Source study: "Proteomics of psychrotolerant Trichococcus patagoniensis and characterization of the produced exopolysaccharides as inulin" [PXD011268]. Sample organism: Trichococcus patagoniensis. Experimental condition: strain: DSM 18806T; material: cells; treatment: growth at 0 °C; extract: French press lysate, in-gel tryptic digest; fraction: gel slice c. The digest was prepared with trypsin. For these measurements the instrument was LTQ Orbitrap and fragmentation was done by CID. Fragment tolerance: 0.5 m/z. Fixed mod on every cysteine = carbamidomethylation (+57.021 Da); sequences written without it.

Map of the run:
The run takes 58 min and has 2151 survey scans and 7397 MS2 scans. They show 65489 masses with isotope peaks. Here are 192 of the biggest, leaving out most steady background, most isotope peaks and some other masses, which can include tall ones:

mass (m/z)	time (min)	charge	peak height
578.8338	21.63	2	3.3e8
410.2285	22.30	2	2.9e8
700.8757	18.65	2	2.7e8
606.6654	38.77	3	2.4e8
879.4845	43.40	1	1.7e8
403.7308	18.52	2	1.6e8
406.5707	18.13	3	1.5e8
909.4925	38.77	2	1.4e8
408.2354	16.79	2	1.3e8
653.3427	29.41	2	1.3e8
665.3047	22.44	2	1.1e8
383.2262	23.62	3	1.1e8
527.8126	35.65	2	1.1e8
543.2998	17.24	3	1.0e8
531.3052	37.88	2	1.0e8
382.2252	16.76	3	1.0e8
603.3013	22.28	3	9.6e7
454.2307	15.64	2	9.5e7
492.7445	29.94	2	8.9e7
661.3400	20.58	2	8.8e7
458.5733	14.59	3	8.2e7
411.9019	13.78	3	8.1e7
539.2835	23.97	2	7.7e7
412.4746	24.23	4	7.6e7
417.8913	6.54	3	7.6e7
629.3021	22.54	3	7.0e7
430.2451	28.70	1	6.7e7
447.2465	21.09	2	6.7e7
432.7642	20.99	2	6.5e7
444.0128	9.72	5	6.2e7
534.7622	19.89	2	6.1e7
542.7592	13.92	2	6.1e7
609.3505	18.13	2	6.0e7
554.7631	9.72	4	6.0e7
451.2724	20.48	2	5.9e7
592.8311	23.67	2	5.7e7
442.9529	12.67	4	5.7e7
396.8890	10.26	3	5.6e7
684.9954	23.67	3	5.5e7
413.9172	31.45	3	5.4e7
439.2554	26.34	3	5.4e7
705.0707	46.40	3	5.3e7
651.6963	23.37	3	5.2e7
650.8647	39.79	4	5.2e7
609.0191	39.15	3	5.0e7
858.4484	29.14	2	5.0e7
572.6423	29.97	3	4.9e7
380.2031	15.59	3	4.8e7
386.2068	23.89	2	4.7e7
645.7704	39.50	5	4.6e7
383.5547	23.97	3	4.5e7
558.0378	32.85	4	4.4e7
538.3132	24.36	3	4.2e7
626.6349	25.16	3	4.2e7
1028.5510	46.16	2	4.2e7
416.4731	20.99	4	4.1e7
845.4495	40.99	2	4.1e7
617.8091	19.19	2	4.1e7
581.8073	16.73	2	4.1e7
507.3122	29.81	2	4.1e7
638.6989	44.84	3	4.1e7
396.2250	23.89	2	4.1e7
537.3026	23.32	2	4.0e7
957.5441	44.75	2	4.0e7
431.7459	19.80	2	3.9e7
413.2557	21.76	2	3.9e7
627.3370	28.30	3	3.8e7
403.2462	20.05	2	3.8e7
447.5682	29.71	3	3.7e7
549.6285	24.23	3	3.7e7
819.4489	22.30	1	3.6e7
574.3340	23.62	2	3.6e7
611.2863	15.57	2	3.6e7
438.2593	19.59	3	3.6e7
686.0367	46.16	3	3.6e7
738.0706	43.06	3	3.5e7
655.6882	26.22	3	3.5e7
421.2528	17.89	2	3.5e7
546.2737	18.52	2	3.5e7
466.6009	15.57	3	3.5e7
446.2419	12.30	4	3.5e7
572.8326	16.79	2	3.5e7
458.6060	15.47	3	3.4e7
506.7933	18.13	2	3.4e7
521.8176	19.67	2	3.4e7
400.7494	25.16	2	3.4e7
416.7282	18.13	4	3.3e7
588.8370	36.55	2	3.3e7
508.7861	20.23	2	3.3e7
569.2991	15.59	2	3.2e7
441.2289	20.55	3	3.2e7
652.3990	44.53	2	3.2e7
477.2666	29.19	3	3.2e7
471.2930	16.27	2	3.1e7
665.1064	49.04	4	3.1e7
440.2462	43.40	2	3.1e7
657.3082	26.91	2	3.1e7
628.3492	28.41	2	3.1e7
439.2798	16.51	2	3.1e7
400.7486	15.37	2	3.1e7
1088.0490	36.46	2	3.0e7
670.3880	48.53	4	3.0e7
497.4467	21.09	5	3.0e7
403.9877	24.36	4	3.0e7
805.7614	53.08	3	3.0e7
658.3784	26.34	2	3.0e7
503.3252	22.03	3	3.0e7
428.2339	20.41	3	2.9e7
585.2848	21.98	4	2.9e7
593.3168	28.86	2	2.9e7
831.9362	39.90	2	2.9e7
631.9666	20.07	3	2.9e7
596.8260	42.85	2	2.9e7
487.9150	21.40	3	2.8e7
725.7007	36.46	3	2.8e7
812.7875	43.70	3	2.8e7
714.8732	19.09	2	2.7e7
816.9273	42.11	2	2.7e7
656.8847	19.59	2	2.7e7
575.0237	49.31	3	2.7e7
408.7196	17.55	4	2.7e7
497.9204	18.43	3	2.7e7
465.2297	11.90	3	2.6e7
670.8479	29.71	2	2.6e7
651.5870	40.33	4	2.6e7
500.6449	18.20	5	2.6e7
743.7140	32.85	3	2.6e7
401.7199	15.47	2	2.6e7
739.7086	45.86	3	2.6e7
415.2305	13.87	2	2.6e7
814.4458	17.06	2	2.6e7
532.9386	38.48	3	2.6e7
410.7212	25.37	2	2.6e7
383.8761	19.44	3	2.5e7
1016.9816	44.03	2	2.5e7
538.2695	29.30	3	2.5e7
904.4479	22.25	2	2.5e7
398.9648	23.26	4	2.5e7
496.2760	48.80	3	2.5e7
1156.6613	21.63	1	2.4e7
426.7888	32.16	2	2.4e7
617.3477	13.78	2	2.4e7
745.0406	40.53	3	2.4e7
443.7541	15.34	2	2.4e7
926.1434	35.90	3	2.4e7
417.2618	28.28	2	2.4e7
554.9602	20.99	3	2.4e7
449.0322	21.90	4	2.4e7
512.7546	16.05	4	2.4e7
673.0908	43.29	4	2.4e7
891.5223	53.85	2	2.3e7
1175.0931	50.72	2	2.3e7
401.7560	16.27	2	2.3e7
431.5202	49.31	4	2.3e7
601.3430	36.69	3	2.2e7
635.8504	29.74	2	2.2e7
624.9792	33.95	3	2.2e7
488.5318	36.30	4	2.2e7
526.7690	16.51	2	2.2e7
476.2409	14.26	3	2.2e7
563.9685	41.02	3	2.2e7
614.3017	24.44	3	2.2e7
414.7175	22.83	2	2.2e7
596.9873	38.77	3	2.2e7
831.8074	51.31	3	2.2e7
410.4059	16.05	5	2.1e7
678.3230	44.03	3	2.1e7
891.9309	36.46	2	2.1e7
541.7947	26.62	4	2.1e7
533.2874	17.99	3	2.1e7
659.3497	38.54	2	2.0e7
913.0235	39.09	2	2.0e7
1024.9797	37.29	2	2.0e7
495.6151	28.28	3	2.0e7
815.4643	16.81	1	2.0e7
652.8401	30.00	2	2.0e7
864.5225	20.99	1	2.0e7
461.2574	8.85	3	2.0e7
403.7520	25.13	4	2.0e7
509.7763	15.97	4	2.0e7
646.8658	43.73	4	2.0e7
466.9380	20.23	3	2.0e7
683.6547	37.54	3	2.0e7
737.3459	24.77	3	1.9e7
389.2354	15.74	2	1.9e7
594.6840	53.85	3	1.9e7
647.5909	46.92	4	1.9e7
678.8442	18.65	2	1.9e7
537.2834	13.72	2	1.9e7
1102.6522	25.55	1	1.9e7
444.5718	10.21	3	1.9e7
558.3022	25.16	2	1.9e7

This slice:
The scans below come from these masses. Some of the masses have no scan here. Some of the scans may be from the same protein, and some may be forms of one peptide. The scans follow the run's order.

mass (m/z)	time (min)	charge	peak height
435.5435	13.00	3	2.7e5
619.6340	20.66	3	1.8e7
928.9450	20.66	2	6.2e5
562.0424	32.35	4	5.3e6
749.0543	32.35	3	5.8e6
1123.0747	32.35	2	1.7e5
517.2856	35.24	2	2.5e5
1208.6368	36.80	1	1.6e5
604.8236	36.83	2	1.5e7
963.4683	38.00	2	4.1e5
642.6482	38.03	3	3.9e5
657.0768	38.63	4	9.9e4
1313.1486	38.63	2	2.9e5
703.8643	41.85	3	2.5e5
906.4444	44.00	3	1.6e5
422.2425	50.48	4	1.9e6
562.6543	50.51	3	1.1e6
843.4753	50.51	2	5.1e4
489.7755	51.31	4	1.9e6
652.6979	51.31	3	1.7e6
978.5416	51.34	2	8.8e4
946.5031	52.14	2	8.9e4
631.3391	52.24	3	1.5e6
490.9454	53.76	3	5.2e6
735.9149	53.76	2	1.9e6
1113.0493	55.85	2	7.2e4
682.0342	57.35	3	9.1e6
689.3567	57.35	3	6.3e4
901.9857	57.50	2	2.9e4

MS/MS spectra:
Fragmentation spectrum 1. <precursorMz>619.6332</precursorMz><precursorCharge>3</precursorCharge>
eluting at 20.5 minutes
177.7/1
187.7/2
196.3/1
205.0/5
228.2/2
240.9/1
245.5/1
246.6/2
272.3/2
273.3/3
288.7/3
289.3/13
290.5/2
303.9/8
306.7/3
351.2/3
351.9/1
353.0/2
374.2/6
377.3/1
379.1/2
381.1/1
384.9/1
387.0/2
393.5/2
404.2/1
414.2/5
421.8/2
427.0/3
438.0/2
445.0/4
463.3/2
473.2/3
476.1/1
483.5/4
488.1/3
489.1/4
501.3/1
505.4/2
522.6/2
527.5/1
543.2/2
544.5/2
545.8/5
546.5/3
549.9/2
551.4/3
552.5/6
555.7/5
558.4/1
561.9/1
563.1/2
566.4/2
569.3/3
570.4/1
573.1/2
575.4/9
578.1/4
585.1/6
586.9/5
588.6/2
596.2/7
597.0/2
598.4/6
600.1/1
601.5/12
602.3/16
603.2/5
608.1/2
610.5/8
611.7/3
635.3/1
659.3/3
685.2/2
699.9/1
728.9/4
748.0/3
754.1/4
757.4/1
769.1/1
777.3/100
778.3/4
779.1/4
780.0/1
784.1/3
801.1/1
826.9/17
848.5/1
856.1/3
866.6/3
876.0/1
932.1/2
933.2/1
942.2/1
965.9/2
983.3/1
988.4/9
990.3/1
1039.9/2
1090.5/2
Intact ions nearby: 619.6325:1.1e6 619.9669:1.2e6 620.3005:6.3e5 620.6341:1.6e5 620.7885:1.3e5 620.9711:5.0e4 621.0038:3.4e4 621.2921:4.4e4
Ions assigned: 777.3 (y15^2), 826.9 (y16^2), 601.5 (y5), 205.0 (b2), 728.9 (y14^2), 488.1 (b5)
Proposed peptide: GM(ox)VPSGASTGEHEAIELR
Est. probability: 0.99
Other contenders: none found
From: Enolase (eno, A0A2T5IN80)

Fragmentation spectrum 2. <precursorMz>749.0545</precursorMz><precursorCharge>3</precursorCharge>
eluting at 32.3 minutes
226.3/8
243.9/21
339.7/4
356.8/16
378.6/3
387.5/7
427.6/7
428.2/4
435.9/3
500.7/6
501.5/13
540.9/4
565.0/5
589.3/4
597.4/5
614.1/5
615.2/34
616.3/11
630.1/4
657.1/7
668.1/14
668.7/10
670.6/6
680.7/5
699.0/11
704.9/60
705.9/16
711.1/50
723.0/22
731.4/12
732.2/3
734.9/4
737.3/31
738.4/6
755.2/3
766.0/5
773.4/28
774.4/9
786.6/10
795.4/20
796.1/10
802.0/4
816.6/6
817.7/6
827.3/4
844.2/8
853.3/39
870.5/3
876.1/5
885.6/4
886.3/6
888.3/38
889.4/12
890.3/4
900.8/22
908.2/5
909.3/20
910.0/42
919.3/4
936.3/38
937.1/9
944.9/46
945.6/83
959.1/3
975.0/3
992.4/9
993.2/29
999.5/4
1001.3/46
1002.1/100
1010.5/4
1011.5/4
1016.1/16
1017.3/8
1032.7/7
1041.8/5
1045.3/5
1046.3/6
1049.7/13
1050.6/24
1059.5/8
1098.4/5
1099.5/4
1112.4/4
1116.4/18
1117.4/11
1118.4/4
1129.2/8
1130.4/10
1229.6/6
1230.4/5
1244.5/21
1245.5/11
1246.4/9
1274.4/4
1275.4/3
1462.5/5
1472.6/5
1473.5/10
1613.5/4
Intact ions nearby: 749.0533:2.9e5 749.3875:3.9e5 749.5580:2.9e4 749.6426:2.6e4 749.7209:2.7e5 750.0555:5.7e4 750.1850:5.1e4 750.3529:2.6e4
Ions assigned: 944.9 (y17^2), 1001.3 (y9 or y18^2), 853.3 (y15^2), 888.3 (y8), 615.2 (y5), 737.3 (b13^2), 773.4 (y7), 900.8 (y16-NH3^2 or y16-H2O^2), 1244.5 (b11), 243.9 (b2), 795.4 (y14^2), 909.3 (y16^2), 1116.4 (y10), 668.1 (y18^3), 1049.7 (b19^2), 731.4 (y13^2), 889.4 (y8 isotope), 1245.5 (b11 isotope), 616.3 (y5 isotope), 1117.4 (y10 isotope), 992.4 (y18-H2O^2), 774.4 (y7 isotope), 844.2 (y15-NH3^2 or y15-H2O^2), 1229.6 (y11), 1098.4 (y10-H2O), 1230.4 (y11 isotope), 680.7 (y12^2), 1472.6 (b13), 1112.4 (b10-NH3), 1099.5 (y10-H2O isotope), 755.2 (y7-H2O)
Proposed peptide: DQLAIDKTMIDLDGTPNKEK
Est. probability: 0.99
Other contenders: none found
From: Enolase (eno, A0A2T5IN80)

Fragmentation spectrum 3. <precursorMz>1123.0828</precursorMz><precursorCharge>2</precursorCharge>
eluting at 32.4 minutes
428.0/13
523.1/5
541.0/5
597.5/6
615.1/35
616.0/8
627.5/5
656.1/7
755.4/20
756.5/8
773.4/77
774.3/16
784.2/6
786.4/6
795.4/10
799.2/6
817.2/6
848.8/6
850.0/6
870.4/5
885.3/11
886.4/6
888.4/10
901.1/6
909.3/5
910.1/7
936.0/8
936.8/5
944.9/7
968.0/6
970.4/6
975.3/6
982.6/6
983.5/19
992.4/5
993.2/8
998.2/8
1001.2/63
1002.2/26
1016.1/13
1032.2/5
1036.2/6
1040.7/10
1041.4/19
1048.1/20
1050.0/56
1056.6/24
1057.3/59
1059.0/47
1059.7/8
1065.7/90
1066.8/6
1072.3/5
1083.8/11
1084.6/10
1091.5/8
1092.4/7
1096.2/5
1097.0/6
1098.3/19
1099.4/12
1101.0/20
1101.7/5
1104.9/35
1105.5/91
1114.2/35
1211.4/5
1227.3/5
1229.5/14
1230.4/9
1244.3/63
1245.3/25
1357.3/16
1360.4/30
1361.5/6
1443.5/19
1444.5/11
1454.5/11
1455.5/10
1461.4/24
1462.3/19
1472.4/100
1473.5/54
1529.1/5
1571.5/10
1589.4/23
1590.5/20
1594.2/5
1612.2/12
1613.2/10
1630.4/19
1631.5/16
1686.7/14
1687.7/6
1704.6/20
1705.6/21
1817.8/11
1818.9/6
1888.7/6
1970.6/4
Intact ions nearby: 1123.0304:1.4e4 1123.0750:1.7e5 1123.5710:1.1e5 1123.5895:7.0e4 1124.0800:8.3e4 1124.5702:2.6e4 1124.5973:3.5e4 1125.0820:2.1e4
Same neutral mass as scan 2, in a different charge state and at about the same time. Shared peaks include that scan's b19^2, y5, y7, y8, y11, y14^2, y16^2 and y17^2.
Ions assigned: 1472.4 (b13), 1065.7 (y19^2), 773.4 (y7), 1001.2 (y9), 1244.3 (b11), 1050.0 (b19^2), 1473.5 (b13 isotope), 615.1 (y5), 1114.2 (parent-H2O^2), 1360.4 (y12), 1002.2 (y9 isotope), 1245.3 (b11 isotope), 1461.4 (y13), 1589.4 (y14), 1705.6 (y15 isotope), 1590.5 (y14 isotope), 1704.6 (y15), 1443.5 (y13-H2O), 1630.4 (b15), 1098.3 (y10-H2O), 1462.3 (y13 isotope), 1357.3 (b12), 1631.5 (b15 isotope), 774.3 (y7 isotope), 1229.5 (y11), 428.0 (b4), 1016.1 (b9), 1099.4 (y10-H2O isotope), 885.3 (b8), 1444.5 (y13-H2O isotope), 1454.5 (b13-H2O), 1817.8 (y16), 795.4 (y14^2), 1571.5 (y14-H2O), 888.4 (y8), 1230.4 (y11 isotope), 998.2 (b9-H2O), 616.0 (y5 isotope), 656.1 (b6), 944.9 (y17^2), 1888.7 (y17), 1818.9 (y16 isotope), 784.2 (b7), 1361.5 (y12 isotope), 886.4 (b8 isotope), 909.3 (y16^2), 1227.3 (b11-NH3), 541.0 (b5), 1211.4 (y11-H2O), 523.1 (b5-H2O)
Proposed peptide: DQLAIDKTMIDLDGTPNKEK
Est. probability: 0.99
Other contenders: none found
From: Enolase (eno, A0A2T5IN80)

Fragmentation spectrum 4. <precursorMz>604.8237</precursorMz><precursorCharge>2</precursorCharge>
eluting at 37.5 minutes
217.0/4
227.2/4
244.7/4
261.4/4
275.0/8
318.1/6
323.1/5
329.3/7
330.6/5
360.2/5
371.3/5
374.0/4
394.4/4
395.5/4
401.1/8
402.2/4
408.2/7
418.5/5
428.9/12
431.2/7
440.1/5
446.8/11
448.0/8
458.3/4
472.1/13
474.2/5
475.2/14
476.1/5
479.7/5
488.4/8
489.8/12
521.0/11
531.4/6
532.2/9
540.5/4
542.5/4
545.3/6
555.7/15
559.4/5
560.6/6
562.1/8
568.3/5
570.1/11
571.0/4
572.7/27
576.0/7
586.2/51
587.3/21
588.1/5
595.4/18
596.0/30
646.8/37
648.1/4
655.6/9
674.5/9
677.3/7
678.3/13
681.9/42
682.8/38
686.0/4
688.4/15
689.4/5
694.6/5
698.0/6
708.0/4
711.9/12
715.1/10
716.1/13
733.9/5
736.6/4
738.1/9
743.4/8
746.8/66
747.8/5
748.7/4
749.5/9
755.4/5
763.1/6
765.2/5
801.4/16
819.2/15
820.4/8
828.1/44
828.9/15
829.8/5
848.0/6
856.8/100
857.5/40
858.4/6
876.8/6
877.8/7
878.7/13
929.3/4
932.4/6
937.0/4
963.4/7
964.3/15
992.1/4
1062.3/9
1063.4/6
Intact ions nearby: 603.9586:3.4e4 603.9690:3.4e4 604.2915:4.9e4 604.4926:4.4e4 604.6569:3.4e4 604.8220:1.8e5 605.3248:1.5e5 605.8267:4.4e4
Ions assigned: 596.0 (parent-H2O^2), 587.3 (y5), 801.4 (y7), 688.4 (y6), 401.1 (y7^2), 408.2 (b3), 963.4 (b8), 689.4 (y6 isotope), 217.0 (a2)
Proposed peptide: M(ox)PYITDILAR
Est. probability: 0.90
Other contenders: none found
From: Enolase (eno, A0A2T5IN80)

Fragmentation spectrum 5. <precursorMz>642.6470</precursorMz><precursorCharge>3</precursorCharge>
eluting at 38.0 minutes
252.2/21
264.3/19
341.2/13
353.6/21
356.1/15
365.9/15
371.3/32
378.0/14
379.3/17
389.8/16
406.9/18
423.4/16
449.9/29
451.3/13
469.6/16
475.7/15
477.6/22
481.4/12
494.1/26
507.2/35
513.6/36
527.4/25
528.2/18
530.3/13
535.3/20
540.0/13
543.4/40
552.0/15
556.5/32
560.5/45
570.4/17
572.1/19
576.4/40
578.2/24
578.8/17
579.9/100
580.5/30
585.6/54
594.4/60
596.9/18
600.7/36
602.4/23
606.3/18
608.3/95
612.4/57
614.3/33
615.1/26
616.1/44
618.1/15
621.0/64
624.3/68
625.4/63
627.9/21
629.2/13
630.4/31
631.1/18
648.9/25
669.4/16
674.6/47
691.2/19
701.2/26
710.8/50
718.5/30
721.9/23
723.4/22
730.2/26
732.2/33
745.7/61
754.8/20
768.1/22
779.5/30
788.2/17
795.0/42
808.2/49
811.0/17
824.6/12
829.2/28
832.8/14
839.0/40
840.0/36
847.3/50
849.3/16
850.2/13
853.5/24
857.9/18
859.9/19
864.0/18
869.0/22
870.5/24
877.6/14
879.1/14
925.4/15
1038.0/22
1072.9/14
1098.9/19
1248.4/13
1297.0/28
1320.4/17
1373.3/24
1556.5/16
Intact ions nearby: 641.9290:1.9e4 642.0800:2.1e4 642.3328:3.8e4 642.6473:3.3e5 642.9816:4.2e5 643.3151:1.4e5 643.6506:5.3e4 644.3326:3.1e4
Ions assigned: 608.3 (y11^2), 594.4 (y6), 612.4 (b6), 839.0 (b16-H2O^2), 507.2 (y5), 602.4 (b11^2), 723.4 (y7), 252.2 (b3-NH3), 379.3 (y3), 552.0 (b10^2)
Proposed peptide: GNPTIEVEVYTESGAFGR
Est. probability: 0.99
Other contenders: none found
From: Enolase (eno, A0A2T5IN80)

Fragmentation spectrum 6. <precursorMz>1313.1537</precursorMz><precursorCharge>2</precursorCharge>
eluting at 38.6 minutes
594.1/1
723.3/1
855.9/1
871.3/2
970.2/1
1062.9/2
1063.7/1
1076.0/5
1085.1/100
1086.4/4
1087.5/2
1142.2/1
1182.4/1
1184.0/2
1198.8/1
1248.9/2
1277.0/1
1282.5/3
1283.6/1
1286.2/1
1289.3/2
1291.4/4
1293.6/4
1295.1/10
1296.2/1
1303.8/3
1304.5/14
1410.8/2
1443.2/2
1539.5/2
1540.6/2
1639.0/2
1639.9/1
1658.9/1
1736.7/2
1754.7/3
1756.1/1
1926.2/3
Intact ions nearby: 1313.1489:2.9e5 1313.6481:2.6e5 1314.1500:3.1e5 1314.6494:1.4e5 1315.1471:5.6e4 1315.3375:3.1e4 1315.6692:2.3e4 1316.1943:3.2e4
Ions assigned: 1085.1 (y20^2), 1076.0 (y20-H2O^2), 1293.6 (b12-H2O), 1754.7 (y16), 871.3 (b8), 594.1 (y6)
Proposed peptide: EVLDSRGNPTIEVEVYTESGAFGR
Est. probability: 0.99
Other contenders: none found
From: Enolase (eno, A0A2T5IN80)

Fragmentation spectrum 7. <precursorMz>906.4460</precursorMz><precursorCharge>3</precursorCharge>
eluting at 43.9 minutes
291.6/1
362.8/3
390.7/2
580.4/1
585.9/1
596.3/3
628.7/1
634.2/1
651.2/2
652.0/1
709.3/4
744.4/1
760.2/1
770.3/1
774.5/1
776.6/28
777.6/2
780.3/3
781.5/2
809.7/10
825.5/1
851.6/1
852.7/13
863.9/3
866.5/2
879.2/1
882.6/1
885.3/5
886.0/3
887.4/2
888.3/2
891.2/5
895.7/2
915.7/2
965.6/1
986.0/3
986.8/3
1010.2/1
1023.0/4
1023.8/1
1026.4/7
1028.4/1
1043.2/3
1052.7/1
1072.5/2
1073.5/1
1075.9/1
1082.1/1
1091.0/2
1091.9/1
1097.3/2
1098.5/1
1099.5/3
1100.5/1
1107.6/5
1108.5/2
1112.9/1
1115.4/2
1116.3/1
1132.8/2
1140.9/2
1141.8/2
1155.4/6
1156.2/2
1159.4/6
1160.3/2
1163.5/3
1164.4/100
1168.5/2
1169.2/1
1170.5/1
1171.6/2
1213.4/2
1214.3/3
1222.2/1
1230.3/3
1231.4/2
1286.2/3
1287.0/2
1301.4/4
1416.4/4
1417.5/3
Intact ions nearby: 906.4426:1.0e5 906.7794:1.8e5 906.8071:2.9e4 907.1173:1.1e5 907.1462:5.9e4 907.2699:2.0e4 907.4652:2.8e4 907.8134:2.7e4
Ions assigned: 1164.4 (y21^2), 776.6 (y21^3), 809.7 (y14^2), 1159.4 (y9), 1023.0 (y18^2), 1230.3 (y10), 1099.5 (b11), 887.4 (b9), 1231.4 (y10 isotope), 1160.3 (y9 isotope), 1100.5 (b11 isotope)
Proposed peptide: AGYVPGKDVVLAMDAASS(fo)EFYNKEK
Est. probability: 0.65
Other contenders: AGYVPGKDVVLAMDAAS(fo)SEFYNKEK 0.20
From: Enolase (eno, A0A2T5IN80)

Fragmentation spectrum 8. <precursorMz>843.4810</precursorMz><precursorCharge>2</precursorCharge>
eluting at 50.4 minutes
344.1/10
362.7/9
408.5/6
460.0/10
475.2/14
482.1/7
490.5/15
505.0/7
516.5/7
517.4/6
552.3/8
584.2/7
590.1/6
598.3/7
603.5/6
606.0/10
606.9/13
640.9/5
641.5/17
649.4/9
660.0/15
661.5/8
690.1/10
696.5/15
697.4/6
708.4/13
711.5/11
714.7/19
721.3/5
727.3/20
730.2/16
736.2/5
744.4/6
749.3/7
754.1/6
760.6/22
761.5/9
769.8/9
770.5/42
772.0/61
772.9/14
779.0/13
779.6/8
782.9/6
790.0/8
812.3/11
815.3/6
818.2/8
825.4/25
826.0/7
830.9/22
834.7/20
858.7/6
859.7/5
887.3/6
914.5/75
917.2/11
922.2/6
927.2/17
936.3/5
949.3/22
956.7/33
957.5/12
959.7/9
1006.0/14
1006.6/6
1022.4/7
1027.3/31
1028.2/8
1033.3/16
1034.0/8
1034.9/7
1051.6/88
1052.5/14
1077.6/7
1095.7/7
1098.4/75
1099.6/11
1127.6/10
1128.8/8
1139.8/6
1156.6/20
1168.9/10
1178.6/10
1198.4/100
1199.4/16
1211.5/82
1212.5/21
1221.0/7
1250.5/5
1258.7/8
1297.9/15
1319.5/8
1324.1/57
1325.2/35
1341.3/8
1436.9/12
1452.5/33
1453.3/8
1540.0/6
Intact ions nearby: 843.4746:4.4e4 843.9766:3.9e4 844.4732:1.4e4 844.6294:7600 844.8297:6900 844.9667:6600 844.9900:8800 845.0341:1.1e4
Ions assigned: 1198.4 (y11), 1051.6 (y10), 1211.5 (b12), 914.5 (y9), 1098.4 (b11), 772.0 (b7), 770.5 (b15^2), 1452.5 (b14), 1027.3 (b10), 825.4 (y8-H2O or b8-H2O), 1212.5 (b12 isotope), 730.2 (y7), 1199.4 (y11 isotope), 475.2 (y4), 772.9 (b7 isotope), 1052.5 (y10 isotope), 1099.6 (b11 isotope), 344.1 (y3-H2O), 460.0 (a5), 649.4 (y12^2), 1028.2 (b10 isotope), 749.3 (y14^2), 815.3 (a8), 754.1 (b7-H2O)
Proposed peptide: MGAEVFHALAAILKSK
Est. probability: 0.99
Other contenders: none found
From: Enolase (eno, A0A2T5IN80)

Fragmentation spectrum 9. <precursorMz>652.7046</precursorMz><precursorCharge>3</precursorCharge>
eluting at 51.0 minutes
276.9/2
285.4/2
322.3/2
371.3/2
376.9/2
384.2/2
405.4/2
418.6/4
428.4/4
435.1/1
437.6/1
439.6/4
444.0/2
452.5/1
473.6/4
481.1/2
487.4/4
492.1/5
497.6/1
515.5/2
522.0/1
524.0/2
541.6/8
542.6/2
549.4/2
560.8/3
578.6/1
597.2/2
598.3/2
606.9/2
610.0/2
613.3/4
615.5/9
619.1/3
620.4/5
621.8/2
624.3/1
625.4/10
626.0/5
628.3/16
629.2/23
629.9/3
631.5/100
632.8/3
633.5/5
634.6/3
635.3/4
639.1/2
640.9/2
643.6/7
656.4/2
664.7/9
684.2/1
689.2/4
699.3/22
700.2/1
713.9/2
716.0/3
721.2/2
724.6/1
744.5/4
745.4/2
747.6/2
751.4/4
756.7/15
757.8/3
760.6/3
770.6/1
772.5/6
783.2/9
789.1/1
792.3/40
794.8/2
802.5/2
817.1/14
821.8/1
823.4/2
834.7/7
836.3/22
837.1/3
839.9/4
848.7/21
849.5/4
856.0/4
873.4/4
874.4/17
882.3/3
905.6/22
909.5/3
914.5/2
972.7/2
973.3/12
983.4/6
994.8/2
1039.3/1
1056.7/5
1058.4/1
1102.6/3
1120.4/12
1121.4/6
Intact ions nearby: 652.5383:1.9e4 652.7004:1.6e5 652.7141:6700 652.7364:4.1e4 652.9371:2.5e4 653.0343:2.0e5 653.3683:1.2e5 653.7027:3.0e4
Ions assigned: 792.3 (b15^2), 629.2 (b11^2), 699.3 (y7), 836.3 (y8), 848.7 (b16^2), 874.4 (b8), 628.3 (y6), 756.7 (b14^2), 973.3 (b9), 1120.4 (b10), 783.2 (b15-H2O^2), 664.7 (b12^2), 1121.4 (b10 isotope), 983.4 (y9), 721.2 (b13^2), 700.2 (y7 isotope)
Proposed peptide: EALRM(ox)GAEVFHALAAILK
Est. probability: 0.99
Other contenders: none found
From: Enolase (eno, A0A2T5IN80)

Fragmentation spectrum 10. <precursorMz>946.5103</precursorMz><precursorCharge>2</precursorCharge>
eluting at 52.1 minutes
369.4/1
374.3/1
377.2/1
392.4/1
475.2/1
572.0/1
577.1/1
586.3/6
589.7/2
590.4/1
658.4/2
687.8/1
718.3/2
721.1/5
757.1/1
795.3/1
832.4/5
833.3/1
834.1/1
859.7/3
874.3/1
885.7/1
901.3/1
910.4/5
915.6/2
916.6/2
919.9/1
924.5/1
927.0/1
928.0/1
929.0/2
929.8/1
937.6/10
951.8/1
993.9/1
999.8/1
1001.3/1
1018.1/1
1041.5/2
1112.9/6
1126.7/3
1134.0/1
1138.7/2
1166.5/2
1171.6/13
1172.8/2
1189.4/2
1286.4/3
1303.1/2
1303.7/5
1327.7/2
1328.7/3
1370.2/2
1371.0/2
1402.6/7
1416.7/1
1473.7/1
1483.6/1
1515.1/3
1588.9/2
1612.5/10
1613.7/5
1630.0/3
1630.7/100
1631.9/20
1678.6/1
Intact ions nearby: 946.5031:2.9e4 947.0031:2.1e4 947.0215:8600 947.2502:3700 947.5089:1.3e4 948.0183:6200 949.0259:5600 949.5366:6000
Ions assigned: 1630.7 (b14), 1631.9 (b14 isotope), 1171.6 (y10), 1612.5 (b14-H2O), 937.6 (parent-H2O^2), 1402.6 (b12), 586.3 (y10^2), 832.4 (y14^2), 1303.7 (b11), 721.1 (b6), 1172.8 (y10 isotope), 1041.5 (y9-NH3)
Proposed peptide: MPYITDILAREVLDSR
Est. probability: 0.99
Other contenders: none found
From: Enolase (eno, A0A2T5IN80)

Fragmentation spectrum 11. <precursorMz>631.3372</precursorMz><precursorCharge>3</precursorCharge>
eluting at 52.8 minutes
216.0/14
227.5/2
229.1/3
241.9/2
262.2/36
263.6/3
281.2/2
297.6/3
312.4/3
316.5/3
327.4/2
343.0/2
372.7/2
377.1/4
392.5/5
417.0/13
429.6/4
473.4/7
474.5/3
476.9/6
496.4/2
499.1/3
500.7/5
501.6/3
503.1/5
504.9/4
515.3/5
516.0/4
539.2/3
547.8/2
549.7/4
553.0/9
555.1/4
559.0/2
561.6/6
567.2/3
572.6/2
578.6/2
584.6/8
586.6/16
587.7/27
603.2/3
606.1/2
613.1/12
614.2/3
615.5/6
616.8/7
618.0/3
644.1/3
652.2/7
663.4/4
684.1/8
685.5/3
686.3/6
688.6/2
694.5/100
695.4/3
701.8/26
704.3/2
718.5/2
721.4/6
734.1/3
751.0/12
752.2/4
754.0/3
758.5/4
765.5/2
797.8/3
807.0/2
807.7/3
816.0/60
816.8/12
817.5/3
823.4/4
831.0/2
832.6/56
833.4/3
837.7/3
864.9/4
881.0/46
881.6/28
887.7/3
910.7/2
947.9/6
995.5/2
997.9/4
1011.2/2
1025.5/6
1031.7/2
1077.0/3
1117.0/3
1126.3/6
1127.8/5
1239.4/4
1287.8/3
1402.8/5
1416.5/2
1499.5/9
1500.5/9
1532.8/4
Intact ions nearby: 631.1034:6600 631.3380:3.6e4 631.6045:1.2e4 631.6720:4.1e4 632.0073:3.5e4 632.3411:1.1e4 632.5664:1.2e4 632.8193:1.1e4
Same neutral mass as scan 10, in a different charge state. Recurring here: scan 10's b6, b12, y10^2 and y14^2.
Ions assigned: 694.5 (y12^2), 816.0 (b14^2), 832.6 (y14^2), 881.0 (y15^2), 262.2 (y2), 587.7 (b10^2 or y15^3), 701.8 (b12^2), 586.6 (y10^2), 751.0 (y13^2), 721.4 (b6), 1402.8 (b12), 377.1 (y3), 758.5 (b13^2), 229.1 (b2), 718.5 (y6)
Proposed peptide: MPYITDILAREVLDSR
Est. probability: 0.99
Other contenders: none found
From: Enolase (eno, A0A2T5IN80)

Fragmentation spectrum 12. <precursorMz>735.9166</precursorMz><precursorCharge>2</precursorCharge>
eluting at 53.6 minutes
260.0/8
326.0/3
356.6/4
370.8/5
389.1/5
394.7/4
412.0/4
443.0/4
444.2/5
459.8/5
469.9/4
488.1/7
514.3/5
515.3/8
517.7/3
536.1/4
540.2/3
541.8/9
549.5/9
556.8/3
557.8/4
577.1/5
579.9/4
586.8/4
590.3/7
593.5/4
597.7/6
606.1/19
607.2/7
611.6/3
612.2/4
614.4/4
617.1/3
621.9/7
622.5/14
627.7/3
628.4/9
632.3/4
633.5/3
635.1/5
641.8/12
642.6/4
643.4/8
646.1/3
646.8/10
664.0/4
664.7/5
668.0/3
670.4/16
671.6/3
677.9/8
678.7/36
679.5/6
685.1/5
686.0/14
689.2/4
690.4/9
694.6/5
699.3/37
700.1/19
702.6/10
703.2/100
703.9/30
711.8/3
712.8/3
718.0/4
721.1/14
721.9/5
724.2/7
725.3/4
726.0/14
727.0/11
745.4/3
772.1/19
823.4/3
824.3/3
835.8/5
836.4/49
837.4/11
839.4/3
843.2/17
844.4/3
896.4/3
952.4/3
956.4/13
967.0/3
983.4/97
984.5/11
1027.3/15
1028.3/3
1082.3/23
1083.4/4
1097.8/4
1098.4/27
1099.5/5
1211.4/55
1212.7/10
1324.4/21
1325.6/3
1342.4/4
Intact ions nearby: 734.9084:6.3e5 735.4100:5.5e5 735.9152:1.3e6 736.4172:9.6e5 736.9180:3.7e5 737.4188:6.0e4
Relative to scan 8, the neutral mass is about 215.13 Da lighter. Recurring here: scan 8's b7, b10 and b11. Shifted by that mass, divided by the ion's charge: that scan's y7 to 515.3 (y5 here), y9 to 699.3 (y7 here), y10 to 836.4 (y8 here), y11 to 983.4 (y9 here), y12^2 to 541.8 (y10^2 here).
Ions assigned: 983.4 (y9), 1211.4 (y11 or b12), 836.4 (y8), 699.3 (y7), 1098.4 (b11), 1082.3 (y10), 1324.4 (b13), 772.1 (b7), 606.1 (y11^2 or b12^2), 700.1 (y7 isotope), 843.2 (b8), 670.4 (y13^2), 1027.3 (b10), 956.4 (b9), 641.8 (y12^2), 984.5 (y9 isotope), 837.4 (y8 isotope), 541.8 (y10^2), 628.4 (y6), 515.3 (y5), 488.1 (b5), 370.8 (b4-H2O), 444.2 (y4), 389.1 (b4), 1099.5 (b11 isotope), 635.1 (b6), 1083.4 (y10 isotope), 1028.3 (b10 isotope), 844.4 (b8 isotope), 1325.6 (b13 isotope), 617.1 (b6-H2O)
Proposed peptide: MGAEVFHALAAILK
Est. probability: 0.99
Other contenders: none found
From: Enolase (eno, A0A2T5IN80)

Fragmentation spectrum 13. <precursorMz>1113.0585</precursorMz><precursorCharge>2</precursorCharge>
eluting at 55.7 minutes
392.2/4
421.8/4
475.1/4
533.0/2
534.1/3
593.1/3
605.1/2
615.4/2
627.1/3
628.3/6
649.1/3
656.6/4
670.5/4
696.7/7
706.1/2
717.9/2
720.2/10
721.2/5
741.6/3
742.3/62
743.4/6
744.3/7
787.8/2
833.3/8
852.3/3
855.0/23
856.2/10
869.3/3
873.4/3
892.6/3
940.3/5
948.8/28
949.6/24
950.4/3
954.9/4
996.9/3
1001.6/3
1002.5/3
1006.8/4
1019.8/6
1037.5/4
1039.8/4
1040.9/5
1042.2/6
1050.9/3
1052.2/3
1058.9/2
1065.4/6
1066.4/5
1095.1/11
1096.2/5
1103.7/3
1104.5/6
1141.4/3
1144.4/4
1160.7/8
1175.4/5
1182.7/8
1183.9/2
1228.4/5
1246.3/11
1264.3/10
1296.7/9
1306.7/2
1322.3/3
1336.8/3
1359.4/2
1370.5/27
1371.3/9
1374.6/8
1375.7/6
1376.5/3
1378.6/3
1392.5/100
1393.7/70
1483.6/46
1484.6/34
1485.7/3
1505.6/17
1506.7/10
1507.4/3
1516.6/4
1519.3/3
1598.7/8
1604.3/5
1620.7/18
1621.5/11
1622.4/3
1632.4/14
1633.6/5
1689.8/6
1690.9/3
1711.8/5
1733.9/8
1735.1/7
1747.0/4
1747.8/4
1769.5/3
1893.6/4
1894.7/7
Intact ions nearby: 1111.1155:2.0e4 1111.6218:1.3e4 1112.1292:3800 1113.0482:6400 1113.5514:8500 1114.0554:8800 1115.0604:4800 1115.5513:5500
Ions assigned: -
Proposed peptide: not identified

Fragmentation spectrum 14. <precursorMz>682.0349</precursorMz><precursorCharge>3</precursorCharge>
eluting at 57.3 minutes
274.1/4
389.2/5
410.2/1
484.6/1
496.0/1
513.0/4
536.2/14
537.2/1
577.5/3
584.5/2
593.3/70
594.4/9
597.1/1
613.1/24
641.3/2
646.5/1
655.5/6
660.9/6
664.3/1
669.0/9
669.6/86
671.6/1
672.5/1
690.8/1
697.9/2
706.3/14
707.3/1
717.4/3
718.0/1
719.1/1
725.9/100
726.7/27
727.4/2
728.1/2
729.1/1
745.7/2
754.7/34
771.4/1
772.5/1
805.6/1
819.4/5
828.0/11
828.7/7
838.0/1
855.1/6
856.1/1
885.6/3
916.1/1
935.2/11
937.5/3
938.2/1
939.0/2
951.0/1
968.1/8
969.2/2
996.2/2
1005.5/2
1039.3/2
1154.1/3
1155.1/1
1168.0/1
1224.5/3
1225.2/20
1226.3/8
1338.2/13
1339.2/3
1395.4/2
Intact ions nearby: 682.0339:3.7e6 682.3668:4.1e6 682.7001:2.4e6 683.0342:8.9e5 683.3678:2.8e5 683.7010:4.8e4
Ions assigned: 725.9 (b14^2), 669.6 (b13^2), 593.3 (y5), 754.7 (b15^2), 613.1 (b12^2), 1225.2 (b12), 706.3 (y6), 536.2 (y4), 828.0 (b16^2), 935.2 (b18^2), 594.4 (y5 isotope), 1226.3 (b12 isotope), 660.9 (b13-H2O^2), 855.1 (b8), 819.4 (y7), 389.2 (y3), 274.1 (y2), 937.5 (y17^2), 717.4 (b14-H2O^2), 577.5 (b11^2), 1039.3 (b10), 1005.5 (y9), 707.3 (y6 isotope), 537.2 (y4 isotope), 856.1 (b8 isotope)
Proposed peptide: AVENVNDIIADAILGFDVR
Est. probability: 0.99
Other contenders: none found
From: Enolase (eno, A0A2T5IN80)

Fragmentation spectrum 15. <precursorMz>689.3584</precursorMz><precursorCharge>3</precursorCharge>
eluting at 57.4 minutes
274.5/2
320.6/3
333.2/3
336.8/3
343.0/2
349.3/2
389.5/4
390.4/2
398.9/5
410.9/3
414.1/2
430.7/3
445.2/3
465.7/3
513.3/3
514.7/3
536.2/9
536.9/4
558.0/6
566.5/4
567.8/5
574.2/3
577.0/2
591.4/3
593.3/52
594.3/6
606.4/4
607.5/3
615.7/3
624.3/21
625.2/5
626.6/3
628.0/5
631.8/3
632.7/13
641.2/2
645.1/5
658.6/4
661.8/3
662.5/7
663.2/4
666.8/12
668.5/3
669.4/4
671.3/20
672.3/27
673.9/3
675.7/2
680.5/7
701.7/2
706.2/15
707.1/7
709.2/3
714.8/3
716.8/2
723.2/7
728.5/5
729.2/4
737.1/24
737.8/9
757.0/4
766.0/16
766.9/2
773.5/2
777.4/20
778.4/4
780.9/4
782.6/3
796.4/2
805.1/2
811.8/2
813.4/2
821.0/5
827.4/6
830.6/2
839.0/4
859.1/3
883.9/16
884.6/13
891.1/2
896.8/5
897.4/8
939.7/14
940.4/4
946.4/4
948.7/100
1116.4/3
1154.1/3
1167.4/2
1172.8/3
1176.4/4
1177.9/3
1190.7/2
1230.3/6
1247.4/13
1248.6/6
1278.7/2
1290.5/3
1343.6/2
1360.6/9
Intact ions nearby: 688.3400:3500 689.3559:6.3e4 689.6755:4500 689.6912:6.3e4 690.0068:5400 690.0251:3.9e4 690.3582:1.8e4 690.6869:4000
Ions assigned: -
Proposed peptide: none found

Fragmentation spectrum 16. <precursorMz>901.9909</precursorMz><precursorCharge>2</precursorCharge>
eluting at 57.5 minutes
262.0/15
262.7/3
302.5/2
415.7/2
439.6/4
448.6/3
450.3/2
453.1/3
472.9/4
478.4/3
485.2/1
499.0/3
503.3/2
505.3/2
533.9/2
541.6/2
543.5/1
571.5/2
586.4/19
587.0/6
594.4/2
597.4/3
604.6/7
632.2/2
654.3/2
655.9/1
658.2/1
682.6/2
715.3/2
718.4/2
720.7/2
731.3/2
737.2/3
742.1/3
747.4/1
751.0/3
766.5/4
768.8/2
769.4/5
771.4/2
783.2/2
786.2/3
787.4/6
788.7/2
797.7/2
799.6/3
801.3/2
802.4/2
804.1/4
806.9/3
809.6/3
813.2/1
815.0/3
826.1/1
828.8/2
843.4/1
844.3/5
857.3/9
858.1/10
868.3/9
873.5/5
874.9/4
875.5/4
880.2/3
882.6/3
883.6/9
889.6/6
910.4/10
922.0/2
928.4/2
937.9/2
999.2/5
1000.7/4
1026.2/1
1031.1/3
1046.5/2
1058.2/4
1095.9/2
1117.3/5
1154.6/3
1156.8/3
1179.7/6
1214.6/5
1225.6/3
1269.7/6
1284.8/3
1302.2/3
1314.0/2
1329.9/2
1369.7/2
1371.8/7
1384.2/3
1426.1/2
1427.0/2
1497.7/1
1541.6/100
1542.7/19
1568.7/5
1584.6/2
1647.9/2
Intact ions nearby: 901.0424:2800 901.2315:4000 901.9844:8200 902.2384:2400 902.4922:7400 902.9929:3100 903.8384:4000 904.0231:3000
Against scan 10, this peptide measures about 89.04 Da lighter. Recurring here: scan 10's y10^2. Moved by the same mass: that scan's b11 to 1214.6 (b10 here), b14 to 1541.6 (b13 here).
Ions assigned: 1541.6 (b13), 1542.7 (b13 isotope), 586.4 (y10^2), 262.0 (y2), 858.1 (b7), 857.3 (y7-NH3), 1214.6 (b10), 1154.6 (y10-NH3), 499.0 (b4-H2O)
Proposed peptide: (ac)-PYITDILAREVLDSR
Est. probability: 0.99
Other contenders: none found
From: Enolase (eno, A0A2T5IN80)

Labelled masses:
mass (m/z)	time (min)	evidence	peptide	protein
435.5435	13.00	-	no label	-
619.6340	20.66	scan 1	GM(ox)VPSGASTGEHEAIELR	eno
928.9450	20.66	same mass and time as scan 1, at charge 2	GM(ox)VPSGASTGEHEAIELR	eno
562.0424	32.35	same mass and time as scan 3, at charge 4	DQLAIDKTMIDLDGTPNKEK	eno
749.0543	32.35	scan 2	DQLAIDKTMIDLDGTPNKEK	eno
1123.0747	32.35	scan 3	DQLAIDKTMIDLDGTPNKEK	eno
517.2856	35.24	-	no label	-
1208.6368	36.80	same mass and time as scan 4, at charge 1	M(ox)PYITDILAR	eno
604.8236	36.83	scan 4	M(ox)PYITDILAR	eno
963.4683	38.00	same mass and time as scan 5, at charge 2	GNPTIEVEVYTESGAFGR	eno
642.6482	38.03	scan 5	GNPTIEVEVYTESGAFGR	eno
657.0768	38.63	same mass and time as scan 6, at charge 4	EVLDSRGNPTIEVEVYTESGAFGR	eno
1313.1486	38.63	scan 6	EVLDSRGNPTIEVEVYTESGAFGR	eno
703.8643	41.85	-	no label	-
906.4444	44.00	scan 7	AGYVPGKDVVLAMDAASS(fo)EFYNKEK (site uncertain)	eno
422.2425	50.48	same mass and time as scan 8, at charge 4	MGAEVFHALAAILKSK	eno
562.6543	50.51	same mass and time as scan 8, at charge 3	MGAEVFHALAAILKSK	eno
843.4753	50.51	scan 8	MGAEVFHALAAILKSK	eno
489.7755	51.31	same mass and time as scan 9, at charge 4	EALRM(ox)GAEVFHALAAILK	eno
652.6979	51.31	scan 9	EALRM(ox)GAEVFHALAAILK	eno
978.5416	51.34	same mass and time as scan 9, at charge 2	EALRM(ox)GAEVFHALAAILK	eno
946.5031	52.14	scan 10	MPYITDILAREVLDSR	eno
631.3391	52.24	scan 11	MPYITDILAREVLDSR	eno
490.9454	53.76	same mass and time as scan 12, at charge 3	MGAEVFHALAAILK	eno
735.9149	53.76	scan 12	MGAEVFHALAAILK	eno
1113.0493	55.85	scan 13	no label	-
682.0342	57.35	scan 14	AVENVNDIIADAILGFDVR	eno
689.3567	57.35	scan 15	no label	-
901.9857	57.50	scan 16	(ac)-PYITDILAREVLDSR	eno

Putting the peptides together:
- Scans 1, 2, 3, 4, 5, 6, 7, 8, 9, 10, 11, 12, 14 and 16: 12 peptides of Enolase (eno, A0A2T5IN80). These scans cover residues 1-52, 67-105, 177-196 and 229-253 of its 432 residues.